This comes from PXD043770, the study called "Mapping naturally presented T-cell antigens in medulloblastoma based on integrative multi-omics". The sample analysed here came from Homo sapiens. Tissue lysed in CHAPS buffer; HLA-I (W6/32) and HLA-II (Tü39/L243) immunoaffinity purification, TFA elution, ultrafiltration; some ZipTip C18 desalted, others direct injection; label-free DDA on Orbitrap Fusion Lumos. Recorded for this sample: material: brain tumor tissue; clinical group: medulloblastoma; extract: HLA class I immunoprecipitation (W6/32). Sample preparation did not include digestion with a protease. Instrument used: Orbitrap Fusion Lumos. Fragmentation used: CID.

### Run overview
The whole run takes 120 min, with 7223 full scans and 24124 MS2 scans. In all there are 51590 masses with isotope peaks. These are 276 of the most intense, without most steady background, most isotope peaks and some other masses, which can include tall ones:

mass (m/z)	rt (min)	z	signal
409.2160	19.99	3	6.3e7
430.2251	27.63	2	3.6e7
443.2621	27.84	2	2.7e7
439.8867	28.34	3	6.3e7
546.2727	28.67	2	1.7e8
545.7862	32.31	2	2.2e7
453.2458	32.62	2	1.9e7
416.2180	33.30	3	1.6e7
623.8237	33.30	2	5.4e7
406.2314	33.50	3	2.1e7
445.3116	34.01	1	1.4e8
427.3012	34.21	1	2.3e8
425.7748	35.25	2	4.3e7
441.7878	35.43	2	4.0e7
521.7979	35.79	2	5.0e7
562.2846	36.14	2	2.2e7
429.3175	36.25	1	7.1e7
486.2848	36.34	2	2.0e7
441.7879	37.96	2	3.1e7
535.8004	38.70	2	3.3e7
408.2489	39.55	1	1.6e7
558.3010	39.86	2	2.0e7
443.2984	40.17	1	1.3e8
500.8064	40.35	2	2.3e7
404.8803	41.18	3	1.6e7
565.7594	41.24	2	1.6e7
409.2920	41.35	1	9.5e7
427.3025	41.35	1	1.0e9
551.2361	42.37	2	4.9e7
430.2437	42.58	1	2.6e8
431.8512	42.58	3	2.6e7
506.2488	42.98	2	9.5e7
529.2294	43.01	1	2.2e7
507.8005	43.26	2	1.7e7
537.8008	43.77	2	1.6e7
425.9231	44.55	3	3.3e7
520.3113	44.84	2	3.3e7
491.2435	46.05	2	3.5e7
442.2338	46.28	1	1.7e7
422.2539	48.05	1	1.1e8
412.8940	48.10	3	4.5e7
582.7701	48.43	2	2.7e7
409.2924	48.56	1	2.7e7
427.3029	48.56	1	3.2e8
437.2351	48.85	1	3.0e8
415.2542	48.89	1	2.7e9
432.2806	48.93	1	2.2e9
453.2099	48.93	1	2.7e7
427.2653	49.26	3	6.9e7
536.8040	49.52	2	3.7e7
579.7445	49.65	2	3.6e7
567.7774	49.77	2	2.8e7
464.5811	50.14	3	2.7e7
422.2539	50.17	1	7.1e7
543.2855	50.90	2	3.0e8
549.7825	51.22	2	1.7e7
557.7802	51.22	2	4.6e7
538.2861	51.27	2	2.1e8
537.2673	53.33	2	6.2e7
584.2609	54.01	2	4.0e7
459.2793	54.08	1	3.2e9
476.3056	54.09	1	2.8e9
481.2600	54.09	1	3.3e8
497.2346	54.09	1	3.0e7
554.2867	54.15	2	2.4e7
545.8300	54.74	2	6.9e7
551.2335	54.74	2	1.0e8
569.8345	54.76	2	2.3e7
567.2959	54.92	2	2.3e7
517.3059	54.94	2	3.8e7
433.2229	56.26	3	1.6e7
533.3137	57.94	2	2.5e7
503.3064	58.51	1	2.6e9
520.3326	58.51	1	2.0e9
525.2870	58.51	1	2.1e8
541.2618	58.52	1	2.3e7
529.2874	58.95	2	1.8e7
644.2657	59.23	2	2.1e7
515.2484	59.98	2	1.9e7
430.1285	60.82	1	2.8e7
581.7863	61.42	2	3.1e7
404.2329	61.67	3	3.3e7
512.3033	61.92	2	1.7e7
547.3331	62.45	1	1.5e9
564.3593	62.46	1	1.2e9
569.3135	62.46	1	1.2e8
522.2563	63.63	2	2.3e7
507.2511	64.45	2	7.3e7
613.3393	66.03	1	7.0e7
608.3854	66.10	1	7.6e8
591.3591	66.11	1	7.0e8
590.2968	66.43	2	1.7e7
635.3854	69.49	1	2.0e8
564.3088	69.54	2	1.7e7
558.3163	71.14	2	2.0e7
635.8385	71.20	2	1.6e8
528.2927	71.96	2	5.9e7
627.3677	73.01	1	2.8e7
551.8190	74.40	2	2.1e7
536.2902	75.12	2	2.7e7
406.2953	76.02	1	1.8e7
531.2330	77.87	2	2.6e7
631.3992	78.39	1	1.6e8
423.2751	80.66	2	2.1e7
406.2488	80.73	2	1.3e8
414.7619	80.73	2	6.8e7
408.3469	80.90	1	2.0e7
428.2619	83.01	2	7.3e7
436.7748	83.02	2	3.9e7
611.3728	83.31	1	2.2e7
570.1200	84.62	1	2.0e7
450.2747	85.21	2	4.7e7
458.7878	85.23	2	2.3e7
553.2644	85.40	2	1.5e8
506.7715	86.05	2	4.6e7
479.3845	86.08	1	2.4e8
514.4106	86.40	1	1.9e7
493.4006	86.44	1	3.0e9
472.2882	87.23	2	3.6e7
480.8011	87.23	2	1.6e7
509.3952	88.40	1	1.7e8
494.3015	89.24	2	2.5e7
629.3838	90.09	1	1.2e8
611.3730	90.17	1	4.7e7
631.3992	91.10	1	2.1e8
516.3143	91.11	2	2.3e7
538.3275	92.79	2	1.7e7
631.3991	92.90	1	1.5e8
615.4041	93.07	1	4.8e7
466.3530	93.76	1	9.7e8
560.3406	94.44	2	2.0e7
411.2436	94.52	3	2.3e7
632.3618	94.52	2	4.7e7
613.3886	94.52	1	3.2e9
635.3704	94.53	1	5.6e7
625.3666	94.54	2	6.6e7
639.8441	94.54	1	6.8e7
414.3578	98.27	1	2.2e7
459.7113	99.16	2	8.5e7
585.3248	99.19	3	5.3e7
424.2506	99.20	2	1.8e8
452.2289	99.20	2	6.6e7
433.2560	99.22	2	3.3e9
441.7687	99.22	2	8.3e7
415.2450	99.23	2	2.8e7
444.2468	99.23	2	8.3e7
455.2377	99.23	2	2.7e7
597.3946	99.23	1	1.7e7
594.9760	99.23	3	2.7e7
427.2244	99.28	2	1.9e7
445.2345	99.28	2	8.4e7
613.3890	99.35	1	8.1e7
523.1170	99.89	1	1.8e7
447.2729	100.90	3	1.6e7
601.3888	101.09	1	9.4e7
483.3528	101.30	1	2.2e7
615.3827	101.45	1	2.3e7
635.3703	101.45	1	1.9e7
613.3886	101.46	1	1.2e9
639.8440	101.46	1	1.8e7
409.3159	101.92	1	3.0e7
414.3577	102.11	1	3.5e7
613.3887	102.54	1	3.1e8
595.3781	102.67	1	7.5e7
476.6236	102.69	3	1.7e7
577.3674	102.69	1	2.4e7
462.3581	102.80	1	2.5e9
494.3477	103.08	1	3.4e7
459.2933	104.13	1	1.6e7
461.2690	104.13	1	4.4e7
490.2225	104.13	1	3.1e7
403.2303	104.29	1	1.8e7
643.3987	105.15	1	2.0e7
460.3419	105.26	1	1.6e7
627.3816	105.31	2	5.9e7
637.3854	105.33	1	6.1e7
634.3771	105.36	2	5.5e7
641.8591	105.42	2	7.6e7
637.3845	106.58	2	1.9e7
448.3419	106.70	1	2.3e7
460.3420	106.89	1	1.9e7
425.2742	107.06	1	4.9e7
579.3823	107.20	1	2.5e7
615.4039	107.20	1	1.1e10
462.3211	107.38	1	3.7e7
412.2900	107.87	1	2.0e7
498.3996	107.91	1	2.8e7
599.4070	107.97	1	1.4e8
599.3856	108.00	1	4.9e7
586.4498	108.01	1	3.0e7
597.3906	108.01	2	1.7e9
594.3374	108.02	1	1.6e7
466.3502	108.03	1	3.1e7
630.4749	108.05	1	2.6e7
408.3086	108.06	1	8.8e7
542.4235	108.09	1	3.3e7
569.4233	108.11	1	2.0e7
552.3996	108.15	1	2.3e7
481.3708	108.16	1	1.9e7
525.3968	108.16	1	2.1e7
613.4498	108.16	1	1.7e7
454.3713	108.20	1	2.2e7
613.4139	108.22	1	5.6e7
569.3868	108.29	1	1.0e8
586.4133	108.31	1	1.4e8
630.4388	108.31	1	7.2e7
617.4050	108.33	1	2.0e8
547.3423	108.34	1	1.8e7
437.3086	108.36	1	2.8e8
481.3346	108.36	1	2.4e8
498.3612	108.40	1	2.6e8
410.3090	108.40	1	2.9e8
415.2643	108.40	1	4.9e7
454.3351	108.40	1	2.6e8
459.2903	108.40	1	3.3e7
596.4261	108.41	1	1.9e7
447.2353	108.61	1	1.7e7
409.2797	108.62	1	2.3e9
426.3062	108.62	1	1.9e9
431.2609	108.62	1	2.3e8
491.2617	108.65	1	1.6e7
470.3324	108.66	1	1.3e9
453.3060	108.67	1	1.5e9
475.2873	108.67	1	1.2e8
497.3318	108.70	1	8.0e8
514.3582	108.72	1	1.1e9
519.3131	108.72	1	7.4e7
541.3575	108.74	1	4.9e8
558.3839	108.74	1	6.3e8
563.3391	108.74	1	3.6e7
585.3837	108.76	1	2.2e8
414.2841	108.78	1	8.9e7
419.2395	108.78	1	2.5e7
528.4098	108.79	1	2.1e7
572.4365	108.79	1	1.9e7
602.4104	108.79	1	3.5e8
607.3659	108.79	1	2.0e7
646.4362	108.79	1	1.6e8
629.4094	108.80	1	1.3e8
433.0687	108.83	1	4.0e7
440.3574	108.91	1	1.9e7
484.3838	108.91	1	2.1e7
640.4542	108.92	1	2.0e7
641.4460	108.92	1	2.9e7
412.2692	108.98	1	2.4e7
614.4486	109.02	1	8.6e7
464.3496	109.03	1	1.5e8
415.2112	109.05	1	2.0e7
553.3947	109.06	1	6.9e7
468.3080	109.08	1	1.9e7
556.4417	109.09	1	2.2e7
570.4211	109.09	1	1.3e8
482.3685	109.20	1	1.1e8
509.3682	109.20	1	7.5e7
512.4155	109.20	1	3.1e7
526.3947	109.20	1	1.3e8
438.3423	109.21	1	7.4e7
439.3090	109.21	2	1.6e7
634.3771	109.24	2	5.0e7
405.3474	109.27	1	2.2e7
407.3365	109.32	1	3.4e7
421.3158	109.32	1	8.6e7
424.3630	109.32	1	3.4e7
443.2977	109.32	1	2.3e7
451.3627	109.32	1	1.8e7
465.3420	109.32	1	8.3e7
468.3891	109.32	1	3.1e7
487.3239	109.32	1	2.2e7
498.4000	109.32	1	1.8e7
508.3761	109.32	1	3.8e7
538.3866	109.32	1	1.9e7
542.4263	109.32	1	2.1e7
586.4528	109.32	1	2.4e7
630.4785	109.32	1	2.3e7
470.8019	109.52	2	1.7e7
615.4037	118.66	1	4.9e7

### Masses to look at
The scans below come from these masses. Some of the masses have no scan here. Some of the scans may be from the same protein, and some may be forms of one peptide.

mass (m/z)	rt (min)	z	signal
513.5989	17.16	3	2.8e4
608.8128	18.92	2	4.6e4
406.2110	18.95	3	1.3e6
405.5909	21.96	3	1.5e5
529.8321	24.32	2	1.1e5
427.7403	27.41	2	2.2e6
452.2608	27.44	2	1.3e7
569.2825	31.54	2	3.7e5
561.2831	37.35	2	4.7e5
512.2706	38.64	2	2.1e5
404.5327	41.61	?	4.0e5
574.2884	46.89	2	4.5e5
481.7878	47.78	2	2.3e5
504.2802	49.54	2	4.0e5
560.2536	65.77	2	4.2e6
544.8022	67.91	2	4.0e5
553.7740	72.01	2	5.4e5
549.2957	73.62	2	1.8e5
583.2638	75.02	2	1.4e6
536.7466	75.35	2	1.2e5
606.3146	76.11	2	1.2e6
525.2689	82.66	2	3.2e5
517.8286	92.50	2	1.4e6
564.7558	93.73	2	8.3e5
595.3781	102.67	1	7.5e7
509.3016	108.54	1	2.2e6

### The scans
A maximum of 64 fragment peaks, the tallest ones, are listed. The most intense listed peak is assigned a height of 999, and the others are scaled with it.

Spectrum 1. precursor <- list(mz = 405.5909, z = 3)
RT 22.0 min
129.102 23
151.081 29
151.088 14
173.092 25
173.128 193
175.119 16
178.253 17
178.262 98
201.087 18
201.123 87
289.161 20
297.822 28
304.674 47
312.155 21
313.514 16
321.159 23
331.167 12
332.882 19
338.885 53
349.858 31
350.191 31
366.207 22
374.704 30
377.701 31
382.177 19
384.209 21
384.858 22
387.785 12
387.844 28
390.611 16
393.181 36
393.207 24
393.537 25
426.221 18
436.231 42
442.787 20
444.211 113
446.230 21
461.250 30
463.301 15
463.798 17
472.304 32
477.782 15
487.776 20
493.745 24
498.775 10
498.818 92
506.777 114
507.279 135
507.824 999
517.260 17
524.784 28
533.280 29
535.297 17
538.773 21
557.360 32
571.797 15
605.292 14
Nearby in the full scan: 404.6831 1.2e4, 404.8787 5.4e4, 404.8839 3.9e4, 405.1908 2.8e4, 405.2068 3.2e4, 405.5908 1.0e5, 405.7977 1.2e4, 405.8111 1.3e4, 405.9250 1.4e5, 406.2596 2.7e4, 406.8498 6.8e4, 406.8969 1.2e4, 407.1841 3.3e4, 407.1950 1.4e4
What it could be:
1. TVAQIKATVKR (confidence 85%)
2. something unlisted (confidence 15%)
Assigned peaks:
173.092,internal AT
173.128,a2
175.119,y1
201.123,b2
338.885,y9³⁺
463.301,y8-H2O²⁺
463.798,y8-NH3²⁺
472.304,y8²⁺
498.818,y9-H2O²⁺
507.824,y9²⁺
557.360,y10²⁺

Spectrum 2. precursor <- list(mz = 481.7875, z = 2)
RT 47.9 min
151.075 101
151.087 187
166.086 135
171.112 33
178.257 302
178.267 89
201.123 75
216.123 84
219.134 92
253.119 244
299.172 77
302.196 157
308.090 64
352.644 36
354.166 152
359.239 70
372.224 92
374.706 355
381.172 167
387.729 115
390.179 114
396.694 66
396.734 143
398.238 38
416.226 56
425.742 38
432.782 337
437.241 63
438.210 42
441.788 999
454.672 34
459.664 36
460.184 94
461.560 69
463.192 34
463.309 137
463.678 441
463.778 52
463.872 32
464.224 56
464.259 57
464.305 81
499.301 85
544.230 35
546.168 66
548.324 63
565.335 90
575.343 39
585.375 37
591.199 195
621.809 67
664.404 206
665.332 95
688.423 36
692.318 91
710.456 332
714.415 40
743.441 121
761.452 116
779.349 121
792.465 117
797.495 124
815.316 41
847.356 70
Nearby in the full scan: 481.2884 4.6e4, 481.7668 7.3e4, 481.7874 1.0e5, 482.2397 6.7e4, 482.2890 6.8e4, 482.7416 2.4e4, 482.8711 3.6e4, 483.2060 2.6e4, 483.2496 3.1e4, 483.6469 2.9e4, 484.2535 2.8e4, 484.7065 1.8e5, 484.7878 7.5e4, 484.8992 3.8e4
What it could be:
1. VAQVKAISF (confidence 99%)
Assigned peaks:
166.086,y1
171.112,b2
253.119,y2
299.172,b3
387.729,y7-H2O²⁺
396.734,y7²⁺
398.238,b4
437.241,y4
565.335,y5
664.404,y6
710.456,b7
792.465,y7
797.495,b8

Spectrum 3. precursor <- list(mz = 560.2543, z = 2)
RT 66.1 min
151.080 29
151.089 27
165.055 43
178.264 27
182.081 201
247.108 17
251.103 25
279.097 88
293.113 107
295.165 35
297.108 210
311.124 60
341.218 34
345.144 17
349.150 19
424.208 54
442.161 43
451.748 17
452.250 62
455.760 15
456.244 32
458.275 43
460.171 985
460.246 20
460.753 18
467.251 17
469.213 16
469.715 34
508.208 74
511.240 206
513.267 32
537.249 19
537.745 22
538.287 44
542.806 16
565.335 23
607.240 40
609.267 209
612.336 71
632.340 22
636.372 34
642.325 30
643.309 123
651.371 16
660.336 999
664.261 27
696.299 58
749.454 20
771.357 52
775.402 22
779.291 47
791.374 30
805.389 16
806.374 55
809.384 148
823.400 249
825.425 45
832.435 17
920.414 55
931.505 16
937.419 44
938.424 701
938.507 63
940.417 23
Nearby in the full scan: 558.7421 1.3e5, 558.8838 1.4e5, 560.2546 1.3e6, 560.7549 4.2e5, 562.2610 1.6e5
What it could be:
1. IINDGFYDY (confidence 99%)
Assigned peaks:
182.081,y1
279.097,y2-H2O
297.108,y2
341.218,b3
442.161,y3-H2O
456.244,b4
460.171,y3
513.267,b5
607.240,y4
632.340,a6
642.325,b6-H2O
643.309,b6-NH3
660.336,b6
664.261,y5
779.291,y6
805.389,b7-H2O
806.374,b7-NH3
823.400,b7
920.414,b8-H2O
938.424,b8
Probable second peptide in the scan: FSNPYSIEY, charge 2, m/z 560.25; its peaks: y2 311.124, b3 349.150, y3 424.208, y4 511.240, b5 609.267, b6 696.299, y6 771.357, b7 809.384

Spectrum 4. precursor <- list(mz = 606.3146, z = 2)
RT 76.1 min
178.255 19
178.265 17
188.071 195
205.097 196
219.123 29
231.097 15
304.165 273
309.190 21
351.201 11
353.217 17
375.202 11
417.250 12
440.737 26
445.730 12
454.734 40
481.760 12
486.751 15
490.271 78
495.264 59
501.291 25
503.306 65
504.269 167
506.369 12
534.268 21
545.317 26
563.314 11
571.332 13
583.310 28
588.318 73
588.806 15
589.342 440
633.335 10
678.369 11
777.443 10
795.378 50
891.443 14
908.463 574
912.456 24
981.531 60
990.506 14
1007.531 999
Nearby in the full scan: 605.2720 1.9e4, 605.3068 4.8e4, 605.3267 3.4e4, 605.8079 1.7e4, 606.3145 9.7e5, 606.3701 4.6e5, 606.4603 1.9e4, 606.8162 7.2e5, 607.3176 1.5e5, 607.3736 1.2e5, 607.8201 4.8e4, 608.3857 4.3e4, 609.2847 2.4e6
What it could be:
1. TEFRNFIVW (confidence 99%)
Assigned peaks:
205.097,y1
231.097,b2
304.165,y2
375.202,internal NFI
417.250,y3
445.730,b7-H2O²⁺
454.734,b7²⁺
495.264,b8-H2O²⁺
504.269,b8²⁺
534.268,b4
795.378,b6
891.443,b7-NH3
908.463,b7
981.531,y7
990.506,b8-NH3
1007.531,b8

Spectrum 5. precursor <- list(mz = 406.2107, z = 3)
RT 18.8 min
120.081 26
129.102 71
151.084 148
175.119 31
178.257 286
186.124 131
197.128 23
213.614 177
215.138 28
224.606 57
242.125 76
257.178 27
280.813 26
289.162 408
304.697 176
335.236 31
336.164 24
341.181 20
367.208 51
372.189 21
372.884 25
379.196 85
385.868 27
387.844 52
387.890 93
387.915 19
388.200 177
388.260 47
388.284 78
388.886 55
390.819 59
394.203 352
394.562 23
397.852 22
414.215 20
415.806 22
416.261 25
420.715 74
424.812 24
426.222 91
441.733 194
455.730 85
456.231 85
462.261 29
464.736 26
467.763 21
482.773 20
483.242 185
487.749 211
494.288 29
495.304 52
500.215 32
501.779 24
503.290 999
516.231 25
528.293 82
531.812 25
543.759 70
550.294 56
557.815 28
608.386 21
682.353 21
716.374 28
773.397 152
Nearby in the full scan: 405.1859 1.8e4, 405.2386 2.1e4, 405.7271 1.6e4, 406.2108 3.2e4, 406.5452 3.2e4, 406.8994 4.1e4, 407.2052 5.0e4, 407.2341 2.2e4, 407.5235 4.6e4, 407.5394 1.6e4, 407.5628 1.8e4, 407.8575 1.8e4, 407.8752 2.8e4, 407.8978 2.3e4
What it could be:
1. ELFRSTGHGGR (confidence 99%)
Assigned peaks:
120.081,immonium F
175.119,y1
213.614,y4²⁺
215.138,a2
242.125,y5²⁺
289.162,y3
336.164,y7²⁺
372.189,b3-H2O
414.215,y8²⁺
426.222,y4
455.730,b8-H2O²⁺
456.231,b8-H2O²⁺ iso1
464.736,b8²⁺
483.242,y5
487.749,y9²⁺
528.293,b4-H2O
716.374,b6-H2O
773.397,b7-H2O

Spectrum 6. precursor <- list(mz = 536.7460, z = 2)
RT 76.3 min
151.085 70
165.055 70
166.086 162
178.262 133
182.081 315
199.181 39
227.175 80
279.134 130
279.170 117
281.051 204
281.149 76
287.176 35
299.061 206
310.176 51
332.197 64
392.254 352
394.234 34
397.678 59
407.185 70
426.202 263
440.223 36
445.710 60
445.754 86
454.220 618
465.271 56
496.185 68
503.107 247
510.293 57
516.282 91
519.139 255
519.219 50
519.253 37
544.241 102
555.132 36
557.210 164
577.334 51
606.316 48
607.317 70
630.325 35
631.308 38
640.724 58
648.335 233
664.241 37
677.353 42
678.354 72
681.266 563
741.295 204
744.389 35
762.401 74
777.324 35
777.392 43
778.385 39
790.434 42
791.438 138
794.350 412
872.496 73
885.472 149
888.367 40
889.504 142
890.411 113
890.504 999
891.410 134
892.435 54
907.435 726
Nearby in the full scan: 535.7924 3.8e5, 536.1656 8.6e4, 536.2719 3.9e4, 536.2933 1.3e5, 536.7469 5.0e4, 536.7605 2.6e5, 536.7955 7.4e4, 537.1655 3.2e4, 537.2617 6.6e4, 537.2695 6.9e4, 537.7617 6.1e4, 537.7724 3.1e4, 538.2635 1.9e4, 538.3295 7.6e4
What it could be:
1. AIFPSPM(ox)MY (confidence 45%)
2. AIFPSPMM(ox)Y (confidence 40%)
Too few site-determining ions to place the modification firmly.
Assigned peaks under the best match:
182.081,y1
332.197,b3
516.282,b5
557.210,y4
741.295,y6
888.367,y7
891.410,b8
Probable second peptide in the scan: SM(ox)FNGQLLF, charge 2, m/z 536.76; its peaks: y1 166.086, y2 279.170, y3 392.254, b4 496.185, y5 577.334, b6 681.266, b7 794.350, b8 907.435

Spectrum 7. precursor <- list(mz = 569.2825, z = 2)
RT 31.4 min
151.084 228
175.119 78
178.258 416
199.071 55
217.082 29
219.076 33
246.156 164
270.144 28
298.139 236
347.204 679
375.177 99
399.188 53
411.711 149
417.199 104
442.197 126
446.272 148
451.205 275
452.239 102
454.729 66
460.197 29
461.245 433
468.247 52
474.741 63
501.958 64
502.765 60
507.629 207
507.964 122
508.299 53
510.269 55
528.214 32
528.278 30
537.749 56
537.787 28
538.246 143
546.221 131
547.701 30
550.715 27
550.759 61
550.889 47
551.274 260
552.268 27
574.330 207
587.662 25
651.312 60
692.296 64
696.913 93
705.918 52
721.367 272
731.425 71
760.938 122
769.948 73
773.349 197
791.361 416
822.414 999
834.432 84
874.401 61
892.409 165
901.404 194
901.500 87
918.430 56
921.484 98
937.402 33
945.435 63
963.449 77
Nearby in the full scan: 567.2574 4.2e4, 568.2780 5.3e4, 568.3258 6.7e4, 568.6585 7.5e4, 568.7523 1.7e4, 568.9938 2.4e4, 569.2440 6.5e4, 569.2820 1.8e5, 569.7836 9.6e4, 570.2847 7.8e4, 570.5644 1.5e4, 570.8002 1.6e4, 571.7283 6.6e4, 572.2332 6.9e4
What it could be:
1. DTVTM(ox)QVTAR (confidence 99%)
Assigned peaks:
175.119,y1
199.071,b2-H2O
217.082,b2
246.156,y2
298.139,b3-H2O
347.204,y3
399.188,b4-H2O
411.711,y7²⁺
417.199,b4
446.272,y4
452.239,y8-H2O²⁺
461.245,y8²⁺
502.765,y9-H2O²⁺
546.221,b5-H2O
574.330,y5
692.296,b6
721.367,y6
773.349,b7-H2O
791.361,b7
822.414,y7
874.401,b8-H2O
892.409,b8
921.484,y8
945.435,b9-H2O
963.449,b9

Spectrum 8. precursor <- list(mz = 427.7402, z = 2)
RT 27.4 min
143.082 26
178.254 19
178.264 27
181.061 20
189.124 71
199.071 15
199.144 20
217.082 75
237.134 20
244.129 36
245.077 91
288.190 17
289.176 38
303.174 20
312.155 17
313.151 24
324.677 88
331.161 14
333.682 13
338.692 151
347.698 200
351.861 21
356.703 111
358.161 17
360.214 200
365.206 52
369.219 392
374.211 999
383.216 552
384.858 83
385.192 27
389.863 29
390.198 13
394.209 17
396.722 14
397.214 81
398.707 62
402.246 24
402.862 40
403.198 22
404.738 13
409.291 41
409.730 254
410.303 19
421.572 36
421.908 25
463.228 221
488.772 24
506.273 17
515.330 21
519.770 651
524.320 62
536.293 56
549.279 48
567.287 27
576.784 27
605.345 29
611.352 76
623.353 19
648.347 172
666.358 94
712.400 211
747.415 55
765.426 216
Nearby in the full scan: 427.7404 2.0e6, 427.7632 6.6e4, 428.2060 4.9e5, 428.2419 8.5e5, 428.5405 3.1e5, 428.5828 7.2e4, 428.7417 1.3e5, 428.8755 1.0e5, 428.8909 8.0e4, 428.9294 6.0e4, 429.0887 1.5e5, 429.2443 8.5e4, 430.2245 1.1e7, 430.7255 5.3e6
What it could be:
1. AATSVHVVA (confidence 99%)
Assigned peaks:
143.082,b2
189.124,y2
199.144,internal VV
237.134,internal VH
244.129,b3
288.190,y3
313.151,b4-H2O
324.677,b7-H2O²⁺
331.161,b4
333.682,b7²⁺
347.698,y7-H2O²⁺
356.703,y7²⁺
374.211,b8-H2O²⁺
383.216,b8²⁺
524.320,y5
549.279,b6-H2O
567.287,b6
611.352,y6
648.347,b7-H2O
666.358,b7
712.400,y7
747.415,b8-H2O
765.426,b8

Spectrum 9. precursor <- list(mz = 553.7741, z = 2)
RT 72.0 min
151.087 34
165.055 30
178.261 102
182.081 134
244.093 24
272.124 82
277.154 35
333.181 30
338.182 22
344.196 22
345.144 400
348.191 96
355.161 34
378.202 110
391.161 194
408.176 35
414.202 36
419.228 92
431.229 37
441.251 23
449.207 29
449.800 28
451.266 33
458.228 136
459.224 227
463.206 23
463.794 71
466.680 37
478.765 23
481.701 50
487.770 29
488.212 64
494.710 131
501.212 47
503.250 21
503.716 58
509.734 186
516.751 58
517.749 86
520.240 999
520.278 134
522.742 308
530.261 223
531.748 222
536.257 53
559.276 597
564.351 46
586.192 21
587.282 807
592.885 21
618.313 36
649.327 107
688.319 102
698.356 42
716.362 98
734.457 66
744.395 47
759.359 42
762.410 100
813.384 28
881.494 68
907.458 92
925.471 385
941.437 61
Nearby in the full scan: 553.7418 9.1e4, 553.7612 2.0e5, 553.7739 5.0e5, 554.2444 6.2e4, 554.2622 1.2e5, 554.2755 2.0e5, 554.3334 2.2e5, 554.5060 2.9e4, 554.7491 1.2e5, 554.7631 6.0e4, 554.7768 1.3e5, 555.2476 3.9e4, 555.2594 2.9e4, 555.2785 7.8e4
What it could be:
1. AYLAETLYY (confidence 99%)
Assigned peaks:
182.081,y1
345.144,y2
348.191,b3
378.202,internal TLY
419.228,b4
458.228,y3
530.261,b5-H2O
559.276,y4
649.327,b6
688.319,y5
744.395,b7-H2O
759.359,y6
762.410,b7
907.458,b8-H2O
925.471,b8
Probable second peptide in the scan: NEFPVPEQF, charge 2, m/z 553.76; its peaks: b2 244.093, b3 391.161, b4 488.212, y4 520.240, b5 587.282, y6 716.362, b7 813.384, b8 941.437

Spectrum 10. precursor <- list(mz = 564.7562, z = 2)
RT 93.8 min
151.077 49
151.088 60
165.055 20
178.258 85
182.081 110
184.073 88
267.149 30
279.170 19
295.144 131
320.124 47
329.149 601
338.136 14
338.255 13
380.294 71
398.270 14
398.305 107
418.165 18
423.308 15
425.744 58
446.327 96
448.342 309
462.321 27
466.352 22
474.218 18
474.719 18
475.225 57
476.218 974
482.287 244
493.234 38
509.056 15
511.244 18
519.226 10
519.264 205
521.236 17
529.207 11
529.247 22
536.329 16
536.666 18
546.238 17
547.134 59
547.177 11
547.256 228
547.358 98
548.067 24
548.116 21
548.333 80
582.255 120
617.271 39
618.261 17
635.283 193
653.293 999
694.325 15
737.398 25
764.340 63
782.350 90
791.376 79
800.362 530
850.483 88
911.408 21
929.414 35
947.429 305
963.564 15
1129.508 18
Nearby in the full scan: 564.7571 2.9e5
What it could be:
1. YSSPFAFFY (confidence 99%)
Assigned peaks:
182.081,y1
267.149,internal FF-CO
295.144,internal FF
320.124,b3-H2O
329.149,y2
338.136,b3
476.218,y3
529.247,y4-H2O
547.256,y4
582.255,b5
635.283,b6-H2O
653.293,b6
694.325,y5
782.350,b7-H2O
791.376,y6
800.362,b7
929.414,b8-H2O
947.429,b8

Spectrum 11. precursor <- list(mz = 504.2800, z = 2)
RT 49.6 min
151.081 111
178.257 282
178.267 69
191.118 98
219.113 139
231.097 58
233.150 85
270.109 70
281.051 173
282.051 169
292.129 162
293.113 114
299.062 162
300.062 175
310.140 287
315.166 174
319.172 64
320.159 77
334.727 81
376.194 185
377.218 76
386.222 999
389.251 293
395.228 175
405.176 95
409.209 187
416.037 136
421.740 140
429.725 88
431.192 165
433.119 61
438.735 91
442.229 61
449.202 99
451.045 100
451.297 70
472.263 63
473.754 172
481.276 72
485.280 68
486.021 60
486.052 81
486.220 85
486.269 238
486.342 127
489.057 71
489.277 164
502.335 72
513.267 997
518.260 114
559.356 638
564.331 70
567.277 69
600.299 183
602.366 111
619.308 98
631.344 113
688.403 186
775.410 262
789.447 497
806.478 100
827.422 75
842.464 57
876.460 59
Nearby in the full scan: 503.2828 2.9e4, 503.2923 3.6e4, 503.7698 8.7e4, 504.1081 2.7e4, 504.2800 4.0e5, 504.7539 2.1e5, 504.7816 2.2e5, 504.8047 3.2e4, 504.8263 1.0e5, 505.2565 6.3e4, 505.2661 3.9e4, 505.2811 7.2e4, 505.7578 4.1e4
What it could be:
1. FATEGLRTL (confidence 99%)
Assigned peaks:
191.118,a2
219.113,b2
231.097,internal TE
233.150,y2
320.159,b3
386.222,y7-H2O²⁺
389.251,y3
395.228,y7²⁺
421.740,y8-H2O²⁺
429.725,b8-H2O²⁺
431.192,b4-H2O
438.735,b8²⁺
449.202,b4
502.335,y4
559.356,y5
619.308,b6
688.403,y6
775.410,b7
789.447,y7
876.460,b8
Probable second peptide in the scan: DAAFIIGSGR, charge 2, m/z 503.77; its peaks: y3 319.172, y4 376.194, b4 405.176, y5 489.277, b5 518.260, y6 602.366, b6 631.344

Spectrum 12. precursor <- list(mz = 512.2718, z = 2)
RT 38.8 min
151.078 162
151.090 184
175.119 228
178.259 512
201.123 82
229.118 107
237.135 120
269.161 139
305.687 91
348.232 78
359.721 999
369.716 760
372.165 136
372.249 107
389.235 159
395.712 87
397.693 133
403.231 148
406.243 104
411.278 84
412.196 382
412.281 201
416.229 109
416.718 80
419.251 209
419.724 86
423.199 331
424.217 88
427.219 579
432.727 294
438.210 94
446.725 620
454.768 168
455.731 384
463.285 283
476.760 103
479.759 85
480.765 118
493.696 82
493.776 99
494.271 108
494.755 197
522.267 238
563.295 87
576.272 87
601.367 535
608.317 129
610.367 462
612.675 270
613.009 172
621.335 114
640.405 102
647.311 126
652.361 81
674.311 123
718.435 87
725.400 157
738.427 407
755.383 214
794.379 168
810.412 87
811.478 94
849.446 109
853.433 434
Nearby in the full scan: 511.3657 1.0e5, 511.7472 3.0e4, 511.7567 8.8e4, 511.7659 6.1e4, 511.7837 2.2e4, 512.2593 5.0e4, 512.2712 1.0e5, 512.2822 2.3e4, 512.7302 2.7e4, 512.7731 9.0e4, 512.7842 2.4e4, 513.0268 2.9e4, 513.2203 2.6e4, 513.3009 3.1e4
What it could be:
1. AVSNHVFHL (confidence 99%)
Assigned peaks:
269.161,y2
416.229,y3
427.219,y7²⁺
438.210,b8-NH3²⁺
446.725,b8²⁺
608.317,b6
652.361,y5
755.383,b7
853.433,y7

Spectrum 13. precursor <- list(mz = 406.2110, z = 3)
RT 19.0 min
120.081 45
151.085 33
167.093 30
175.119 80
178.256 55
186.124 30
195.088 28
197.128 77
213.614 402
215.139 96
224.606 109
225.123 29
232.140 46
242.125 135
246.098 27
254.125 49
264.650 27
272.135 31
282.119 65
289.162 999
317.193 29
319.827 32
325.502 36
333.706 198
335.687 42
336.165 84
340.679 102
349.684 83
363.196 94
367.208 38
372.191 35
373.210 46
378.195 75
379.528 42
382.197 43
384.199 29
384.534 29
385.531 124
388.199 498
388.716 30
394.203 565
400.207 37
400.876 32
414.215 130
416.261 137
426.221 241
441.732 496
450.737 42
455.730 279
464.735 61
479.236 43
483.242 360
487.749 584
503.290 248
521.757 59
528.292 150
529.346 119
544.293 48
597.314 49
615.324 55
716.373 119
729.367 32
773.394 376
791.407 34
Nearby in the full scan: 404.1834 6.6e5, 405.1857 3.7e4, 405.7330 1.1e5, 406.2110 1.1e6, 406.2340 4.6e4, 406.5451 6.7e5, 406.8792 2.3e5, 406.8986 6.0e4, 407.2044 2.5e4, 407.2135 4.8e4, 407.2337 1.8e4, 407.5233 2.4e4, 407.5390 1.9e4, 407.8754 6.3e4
Same precursor as scan 5 and at about the same time. Shared peaks include scan 5's y3, y4, y4²⁺, y5, y5²⁺, y7²⁺, y8²⁺ and y9²⁺.
What it could be:
1. ELFRSTGHGGR (confidence 99%)
Assigned peaks:
120.081,immonium F
167.093,internal GH-CO
175.119,y1
195.088,internal GH
213.614,y4²⁺
215.139,a2
225.123,b2-H2O
232.140,y2
242.125,y5²⁺
264.650,b4-H2O²⁺
272.135,y3-NH3
289.162,y3
325.502,y9³⁺
336.165,y7²⁺
363.196,y10³⁺
372.191,b3-H2O
400.207,p-H2O³⁺
414.215,y8²⁺
426.221,y4
455.730,b8-H2O²⁺
464.735,b8²⁺
479.236,y9-NH3²⁺
483.242,y5
487.749,y9²⁺
521.757,b10²⁺
528.292,b4-H2O
544.293,y10²⁺
615.324,b5-H2O
716.373,b6-H2O
773.394,b7-H2O
791.407,b7

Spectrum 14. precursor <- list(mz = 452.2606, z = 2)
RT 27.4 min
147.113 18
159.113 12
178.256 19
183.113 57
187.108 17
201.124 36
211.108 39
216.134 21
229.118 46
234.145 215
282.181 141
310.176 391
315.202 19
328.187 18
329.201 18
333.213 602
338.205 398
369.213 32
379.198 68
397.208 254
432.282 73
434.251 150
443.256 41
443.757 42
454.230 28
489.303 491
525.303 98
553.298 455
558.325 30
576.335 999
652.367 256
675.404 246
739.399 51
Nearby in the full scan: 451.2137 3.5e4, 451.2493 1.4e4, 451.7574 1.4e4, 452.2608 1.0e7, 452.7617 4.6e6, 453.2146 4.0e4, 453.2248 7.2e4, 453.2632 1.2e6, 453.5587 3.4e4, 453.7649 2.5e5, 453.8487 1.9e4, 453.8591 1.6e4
What it could be:
1. EVVSGVVSK (confidence 99%)
Assigned peaks:
147.113,y1
159.113,internal VS-CO
187.108,internal VS
201.124,a2
211.108,b2-H2O
216.134,y2-H2O
229.118,b2
234.145,y2
310.176,b3-H2O
315.202,y3-H2O
328.187,b3
329.201,y7-H2O²⁺
333.213,y3
338.205,y7²⁺
397.208,b4-H2O
432.282,y4
443.256,p-H2O²⁺
443.757,p-H2O²⁺ iso1
454.230,b5-H2O
489.303,y5
553.298,b6-H2O
558.325,y6-H2O
576.335,y6
652.367,b7-H2O
675.404,y7
739.399,b8-H2O

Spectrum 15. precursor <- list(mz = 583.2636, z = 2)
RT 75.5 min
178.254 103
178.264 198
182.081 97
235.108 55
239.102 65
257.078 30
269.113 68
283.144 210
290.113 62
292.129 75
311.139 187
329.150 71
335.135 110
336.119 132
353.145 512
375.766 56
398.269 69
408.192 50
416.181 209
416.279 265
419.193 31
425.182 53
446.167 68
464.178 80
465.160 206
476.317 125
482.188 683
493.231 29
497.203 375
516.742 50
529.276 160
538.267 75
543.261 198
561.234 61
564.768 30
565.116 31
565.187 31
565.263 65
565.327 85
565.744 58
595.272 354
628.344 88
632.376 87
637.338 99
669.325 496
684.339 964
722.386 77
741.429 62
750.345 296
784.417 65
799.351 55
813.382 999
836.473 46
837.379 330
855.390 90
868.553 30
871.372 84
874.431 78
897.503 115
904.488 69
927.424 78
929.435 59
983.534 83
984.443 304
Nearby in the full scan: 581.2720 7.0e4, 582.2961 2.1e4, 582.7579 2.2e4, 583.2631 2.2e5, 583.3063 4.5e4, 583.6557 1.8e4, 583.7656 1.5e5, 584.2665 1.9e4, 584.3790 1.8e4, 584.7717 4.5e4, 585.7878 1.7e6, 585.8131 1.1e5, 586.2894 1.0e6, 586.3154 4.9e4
What it could be:
1. YFPYLENGY (confidence 99%)
Assigned peaks:
182.081,y1
239.102,y2
283.144,a2
311.139,b2
335.135,y3-H2O
336.119,y3-NH3
353.145,y3
408.192,b3
464.178,y4-H2O
465.160,y4-NH3
482.188,y4
595.272,y5
684.339,b5
813.382,b6
837.379,y7-H2O
855.390,y7
927.424,b7
984.443,b8
Probable second peptide in the scan: FYADPGVSFY, charge 2, m/z 583.26; its peaks: y2 329.150, y3 416.181, b4 497.203, y6 669.325, b7 750.345

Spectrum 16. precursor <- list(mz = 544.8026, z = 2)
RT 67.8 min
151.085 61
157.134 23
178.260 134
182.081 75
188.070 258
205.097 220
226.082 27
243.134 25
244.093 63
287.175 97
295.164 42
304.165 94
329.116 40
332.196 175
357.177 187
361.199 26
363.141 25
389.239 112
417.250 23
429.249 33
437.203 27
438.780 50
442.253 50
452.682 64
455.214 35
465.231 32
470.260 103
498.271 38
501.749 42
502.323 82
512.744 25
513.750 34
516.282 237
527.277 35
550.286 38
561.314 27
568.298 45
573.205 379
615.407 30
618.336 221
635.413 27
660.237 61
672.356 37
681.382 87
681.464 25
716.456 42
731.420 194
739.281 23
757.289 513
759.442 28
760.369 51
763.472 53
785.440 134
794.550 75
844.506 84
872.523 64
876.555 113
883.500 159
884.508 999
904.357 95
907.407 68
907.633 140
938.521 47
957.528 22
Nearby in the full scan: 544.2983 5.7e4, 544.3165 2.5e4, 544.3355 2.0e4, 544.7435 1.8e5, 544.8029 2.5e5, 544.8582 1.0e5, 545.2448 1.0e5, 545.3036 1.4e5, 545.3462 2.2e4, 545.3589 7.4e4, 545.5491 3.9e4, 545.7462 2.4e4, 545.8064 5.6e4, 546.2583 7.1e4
What it could be:
1. SEIKDVLVW (confidence 99%)
Assigned peaks:
205.097,y1
304.165,y2
417.250,y3
672.356,b6
759.442,y6
785.440,b7
872.523,y7
884.508,b8
Probable second peptide in the scan: NEILGSLRW, charge 2, m/z 544.30; its peaks: b2 244.093, b3 357.177, y2 361.199, b4 470.260, y4 561.314, y5 618.336, y6 731.420, y7 844.506, b8 883.500

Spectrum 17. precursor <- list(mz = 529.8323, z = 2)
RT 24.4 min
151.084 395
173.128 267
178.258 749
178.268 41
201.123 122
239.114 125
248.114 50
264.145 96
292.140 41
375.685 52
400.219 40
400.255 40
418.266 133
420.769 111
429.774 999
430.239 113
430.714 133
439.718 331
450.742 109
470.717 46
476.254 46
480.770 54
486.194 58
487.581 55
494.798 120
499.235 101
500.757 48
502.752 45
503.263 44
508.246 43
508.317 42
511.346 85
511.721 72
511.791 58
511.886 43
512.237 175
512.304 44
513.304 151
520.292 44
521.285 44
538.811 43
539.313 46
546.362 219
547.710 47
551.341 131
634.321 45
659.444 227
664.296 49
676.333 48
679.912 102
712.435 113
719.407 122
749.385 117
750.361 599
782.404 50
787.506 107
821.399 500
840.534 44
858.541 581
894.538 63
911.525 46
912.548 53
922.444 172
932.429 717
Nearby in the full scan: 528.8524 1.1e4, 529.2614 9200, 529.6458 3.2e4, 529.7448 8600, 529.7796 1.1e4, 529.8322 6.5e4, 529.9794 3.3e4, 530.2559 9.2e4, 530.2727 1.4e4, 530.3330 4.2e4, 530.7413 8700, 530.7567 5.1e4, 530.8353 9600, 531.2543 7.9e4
What it could be:
1. TVAQIKATVK (confidence 99%)
Assigned peaks:
173.128,a2
201.123,b2
400.219,b4
400.255,y4-H2O
418.266,y4
420.769,y8-H2O²⁺
429.774,y8²⁺
513.304,b5
546.362,y5
659.444,y6
712.435,b7
787.506,y7
840.534,y8-H2O
858.541,y8
894.538,b9-H2O
912.548,b9

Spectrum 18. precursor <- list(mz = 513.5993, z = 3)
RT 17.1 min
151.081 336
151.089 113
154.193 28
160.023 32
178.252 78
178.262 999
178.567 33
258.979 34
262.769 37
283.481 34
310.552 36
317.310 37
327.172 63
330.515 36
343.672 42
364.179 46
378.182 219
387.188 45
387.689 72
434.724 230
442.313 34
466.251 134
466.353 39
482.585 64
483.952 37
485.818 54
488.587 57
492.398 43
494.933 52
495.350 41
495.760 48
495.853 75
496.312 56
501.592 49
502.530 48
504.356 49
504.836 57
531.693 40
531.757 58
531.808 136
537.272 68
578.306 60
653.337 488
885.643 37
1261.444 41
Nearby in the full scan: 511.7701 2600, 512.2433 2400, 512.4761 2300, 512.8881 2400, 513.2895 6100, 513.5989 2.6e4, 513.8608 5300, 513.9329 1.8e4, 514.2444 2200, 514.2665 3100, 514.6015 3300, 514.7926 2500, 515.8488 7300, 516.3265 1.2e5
What it could be:
1. RTAHYGSLPQKSHG (confidence 90%)
Assigned peaks:
327.172,y6²⁺
343.672,b6²⁺
378.182,b7-H2O²⁺
387.188,b7²⁺
434.724,b8-H2O²⁺
466.251,b4
537.272,y10²⁺
578.306,internal PQKSH
653.337,y6

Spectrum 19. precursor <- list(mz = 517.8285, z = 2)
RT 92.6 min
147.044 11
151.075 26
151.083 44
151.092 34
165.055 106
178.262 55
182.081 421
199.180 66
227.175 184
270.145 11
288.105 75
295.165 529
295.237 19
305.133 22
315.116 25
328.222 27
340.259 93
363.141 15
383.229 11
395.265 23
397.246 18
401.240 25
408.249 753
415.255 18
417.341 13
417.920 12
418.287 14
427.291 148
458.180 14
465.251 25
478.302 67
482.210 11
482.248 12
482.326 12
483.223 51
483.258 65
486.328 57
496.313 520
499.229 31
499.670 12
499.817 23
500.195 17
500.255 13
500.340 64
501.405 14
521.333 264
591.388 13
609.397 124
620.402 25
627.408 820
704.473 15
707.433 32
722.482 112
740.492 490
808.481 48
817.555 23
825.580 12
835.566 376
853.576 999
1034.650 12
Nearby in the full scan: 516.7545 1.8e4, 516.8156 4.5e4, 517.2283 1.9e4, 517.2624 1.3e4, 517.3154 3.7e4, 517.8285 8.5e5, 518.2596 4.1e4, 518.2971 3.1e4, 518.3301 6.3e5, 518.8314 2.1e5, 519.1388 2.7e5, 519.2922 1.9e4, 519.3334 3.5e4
What it could be:
1. ILTSVLLLY (confidence 99%)
Assigned peaks:
182.081,y1
199.180,a2
227.175,b2
295.165,y2
328.222,b3
340.259,internal LLL
397.246,b4-H2O
401.240,internal LTSV
408.249,y3
415.255,b4
496.313,b5-H2O
521.333,y4
609.397,b6-H2O
620.402,y5
627.408,b6
707.433,y6
722.482,b7-H2O
740.492,b7
808.481,y7
825.580,a8
835.566,b8-H2O
853.576,b8
1034.650,p

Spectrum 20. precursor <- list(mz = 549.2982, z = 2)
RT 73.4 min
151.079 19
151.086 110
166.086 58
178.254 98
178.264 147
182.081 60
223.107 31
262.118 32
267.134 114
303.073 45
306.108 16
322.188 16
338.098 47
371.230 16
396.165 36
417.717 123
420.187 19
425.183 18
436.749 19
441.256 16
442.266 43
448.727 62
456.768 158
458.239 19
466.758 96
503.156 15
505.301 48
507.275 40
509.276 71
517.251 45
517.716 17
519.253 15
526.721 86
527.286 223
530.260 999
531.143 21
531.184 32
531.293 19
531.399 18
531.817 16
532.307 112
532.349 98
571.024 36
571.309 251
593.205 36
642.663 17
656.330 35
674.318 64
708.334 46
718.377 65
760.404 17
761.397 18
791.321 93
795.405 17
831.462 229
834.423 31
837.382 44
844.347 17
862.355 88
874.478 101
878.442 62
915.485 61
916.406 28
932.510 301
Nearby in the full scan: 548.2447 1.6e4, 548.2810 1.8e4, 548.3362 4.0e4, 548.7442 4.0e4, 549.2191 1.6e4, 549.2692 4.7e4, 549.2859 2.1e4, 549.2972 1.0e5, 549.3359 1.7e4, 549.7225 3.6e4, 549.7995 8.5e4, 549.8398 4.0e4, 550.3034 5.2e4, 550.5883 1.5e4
What it could be:
1. KELAEFLTF (confidence 99%)
Assigned peaks:
166.086,y1
267.134,y2
371.230,b3
442.266,b4
466.758,b8²⁺
509.276,y4-H2O
527.286,y4
571.309,b5
656.330,y5
718.377,b6
831.462,b7
915.485,b8-NH3
932.510,b8

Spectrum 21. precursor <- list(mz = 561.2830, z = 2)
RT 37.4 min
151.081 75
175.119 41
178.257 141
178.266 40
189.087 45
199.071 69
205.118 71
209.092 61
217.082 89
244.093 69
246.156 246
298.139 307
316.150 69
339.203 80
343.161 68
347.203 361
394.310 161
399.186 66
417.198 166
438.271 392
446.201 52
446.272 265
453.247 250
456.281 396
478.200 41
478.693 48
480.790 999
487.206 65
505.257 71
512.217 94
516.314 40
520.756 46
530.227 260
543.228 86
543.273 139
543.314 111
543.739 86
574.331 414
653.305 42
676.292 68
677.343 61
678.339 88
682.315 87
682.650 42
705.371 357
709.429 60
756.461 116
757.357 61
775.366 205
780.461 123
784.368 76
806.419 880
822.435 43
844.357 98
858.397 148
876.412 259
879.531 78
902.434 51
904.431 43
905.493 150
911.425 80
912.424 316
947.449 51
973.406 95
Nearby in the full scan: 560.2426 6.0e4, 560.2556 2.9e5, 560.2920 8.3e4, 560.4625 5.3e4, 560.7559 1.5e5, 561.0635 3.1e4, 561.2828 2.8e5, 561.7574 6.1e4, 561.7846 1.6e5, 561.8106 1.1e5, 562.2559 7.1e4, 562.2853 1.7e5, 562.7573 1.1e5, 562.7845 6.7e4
Relative to scan 7, this peptide measures about 16.00 Da lighter. Shared peaks include that scan's b2, b4, y1, y2, y3, y4 and y5. Shifted by that mass: that scan's b6 to 676.292, b7 to 775.366, b8 to 876.412, b9 to 947.449, y6 to 705.371.
What it could be:
1. DTVTMQVTAR (confidence 99%)
Assigned peaks:
175.119,y1
189.087,a2
199.071,b2-H2O
217.082,b2
246.156,y2
298.139,b3-H2O
316.150,b3
347.203,y3
399.186,b4-H2O
417.198,b4
446.272,y4
453.247,y8²⁺
530.227,b5-H2O
574.331,y5
676.292,b6
705.371,y6
757.357,b7-H2O
775.366,b7
806.419,y7
858.397,b8-H2O
876.412,b8
905.493,y8
947.449,b9

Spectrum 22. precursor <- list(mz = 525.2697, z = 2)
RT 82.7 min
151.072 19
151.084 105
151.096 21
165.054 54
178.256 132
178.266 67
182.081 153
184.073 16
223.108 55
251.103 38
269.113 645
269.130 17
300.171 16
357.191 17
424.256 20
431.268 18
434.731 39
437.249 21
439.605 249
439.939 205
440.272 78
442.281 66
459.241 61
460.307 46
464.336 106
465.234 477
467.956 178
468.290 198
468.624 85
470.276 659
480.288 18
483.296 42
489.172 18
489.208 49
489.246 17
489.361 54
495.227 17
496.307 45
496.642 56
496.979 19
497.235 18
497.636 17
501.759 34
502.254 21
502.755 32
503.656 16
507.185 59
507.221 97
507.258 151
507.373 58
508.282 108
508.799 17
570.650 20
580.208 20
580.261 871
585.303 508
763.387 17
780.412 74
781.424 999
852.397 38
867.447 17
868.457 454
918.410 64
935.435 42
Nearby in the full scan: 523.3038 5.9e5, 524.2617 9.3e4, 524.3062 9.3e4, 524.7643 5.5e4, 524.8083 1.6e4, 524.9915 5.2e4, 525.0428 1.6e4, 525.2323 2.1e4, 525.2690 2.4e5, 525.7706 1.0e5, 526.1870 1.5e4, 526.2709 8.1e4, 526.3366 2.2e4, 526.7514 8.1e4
What it could be:
1. LWGIDPVSY (confidence 99%)
Assigned peaks:
182.081,y1
251.103,y2-H2O
269.113,y2
300.171,b2
357.191,b3
442.281,a4
465.234,y4
470.276,b4
580.261,y5
585.303,b5
781.424,b7
868.457,b8

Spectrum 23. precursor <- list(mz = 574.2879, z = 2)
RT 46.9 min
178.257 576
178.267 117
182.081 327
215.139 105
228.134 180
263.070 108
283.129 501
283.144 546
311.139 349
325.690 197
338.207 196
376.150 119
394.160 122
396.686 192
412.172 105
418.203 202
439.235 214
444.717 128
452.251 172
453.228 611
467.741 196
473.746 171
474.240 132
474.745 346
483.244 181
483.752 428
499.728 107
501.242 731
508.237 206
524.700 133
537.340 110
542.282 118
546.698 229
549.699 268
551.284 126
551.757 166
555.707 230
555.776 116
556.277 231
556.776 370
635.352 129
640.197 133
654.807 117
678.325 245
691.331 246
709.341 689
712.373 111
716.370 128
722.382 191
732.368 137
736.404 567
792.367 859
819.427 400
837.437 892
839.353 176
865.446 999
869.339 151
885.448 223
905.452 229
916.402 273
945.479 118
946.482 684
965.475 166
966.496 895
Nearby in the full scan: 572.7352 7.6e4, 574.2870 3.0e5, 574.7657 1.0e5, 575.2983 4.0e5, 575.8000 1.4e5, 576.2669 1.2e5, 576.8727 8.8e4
What it could be:
1. YFKPTVETY (confidence 99%)
Assigned peaks:
182.081,y1
283.129,y2
283.144,a2
311.139,b2
394.160,y3-H2O
412.172,y3
439.235,b3
474.745,b8-H2O²⁺
483.752,b8²⁺
691.331,y6-H2O
709.341,y6
736.404,b6
819.427,y7-H2O
837.437,y7
865.446,b7
966.496,b8

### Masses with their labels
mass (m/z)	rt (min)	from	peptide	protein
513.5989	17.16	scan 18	RTAHYGSLPQKSHG	MBP
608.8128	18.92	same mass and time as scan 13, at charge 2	ELFRSTGHGGR	LAMC3
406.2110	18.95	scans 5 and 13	ELFRSTGHGGR	LAMC3
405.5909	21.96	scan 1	TVAQIKATVKR	BACC1
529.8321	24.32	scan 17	TVAQIKATVK	BACC1
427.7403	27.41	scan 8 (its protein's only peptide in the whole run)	AATSVHVVA	ARHGAP17 (rests on one peptide)
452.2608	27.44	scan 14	EVVSGVVSK	CKAP5
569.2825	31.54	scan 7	DTVTM(ox)QVTAR	COPG1
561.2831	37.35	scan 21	DTVTMQVTAR	COPG1
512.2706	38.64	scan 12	AVSNHVFHL	ZMIZ1
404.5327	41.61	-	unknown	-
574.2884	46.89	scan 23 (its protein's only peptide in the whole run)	YFKPTVETY	TIGD1 (rests on one peptide)
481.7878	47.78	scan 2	VAQVKAISF	SLC37A3
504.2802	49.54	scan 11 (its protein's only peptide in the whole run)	FATEGLRTL	ATP8A2 (or a close relative) (rests on one peptide)
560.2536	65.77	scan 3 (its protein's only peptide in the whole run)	IINDGFYDY	ARMC3 (rests on one peptide)
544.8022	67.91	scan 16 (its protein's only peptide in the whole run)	SEIKDVLVW	PPFIA1 (rests on one peptide)
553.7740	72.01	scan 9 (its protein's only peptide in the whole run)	AYLAETLYY	ANXA5 (rests on one peptide)
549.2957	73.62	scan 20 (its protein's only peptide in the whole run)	KELAEFLTF	RASAL3 (rests on one peptide)
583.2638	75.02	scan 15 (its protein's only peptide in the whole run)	YFPYLENGY	CFHR3 (or a close relative) (rests on one peptide)
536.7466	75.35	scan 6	AIFPSPM(ox)MY (site uncertain)	PAPSS1
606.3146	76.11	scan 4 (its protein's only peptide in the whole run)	TEFRNFIVW	RTRAF (rests on one peptide)
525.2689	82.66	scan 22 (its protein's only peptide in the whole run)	LWGIDPVSY	OSBPL2 (rests on one peptide)
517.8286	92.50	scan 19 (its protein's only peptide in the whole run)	ILTSVLLLY	TBC1D8 (or a close relative) (rests on one peptide)
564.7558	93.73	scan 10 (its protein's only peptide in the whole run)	YSSPFAFFY	ABHD16A (rests on one peptide)
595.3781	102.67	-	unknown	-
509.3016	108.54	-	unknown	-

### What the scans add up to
- Scans 1 and 17: 2 peptides of BPTF-associated chromatin complex component 1 (BACC1, Q8IXM2). These scans cover residues 72-82 of its 172 residues.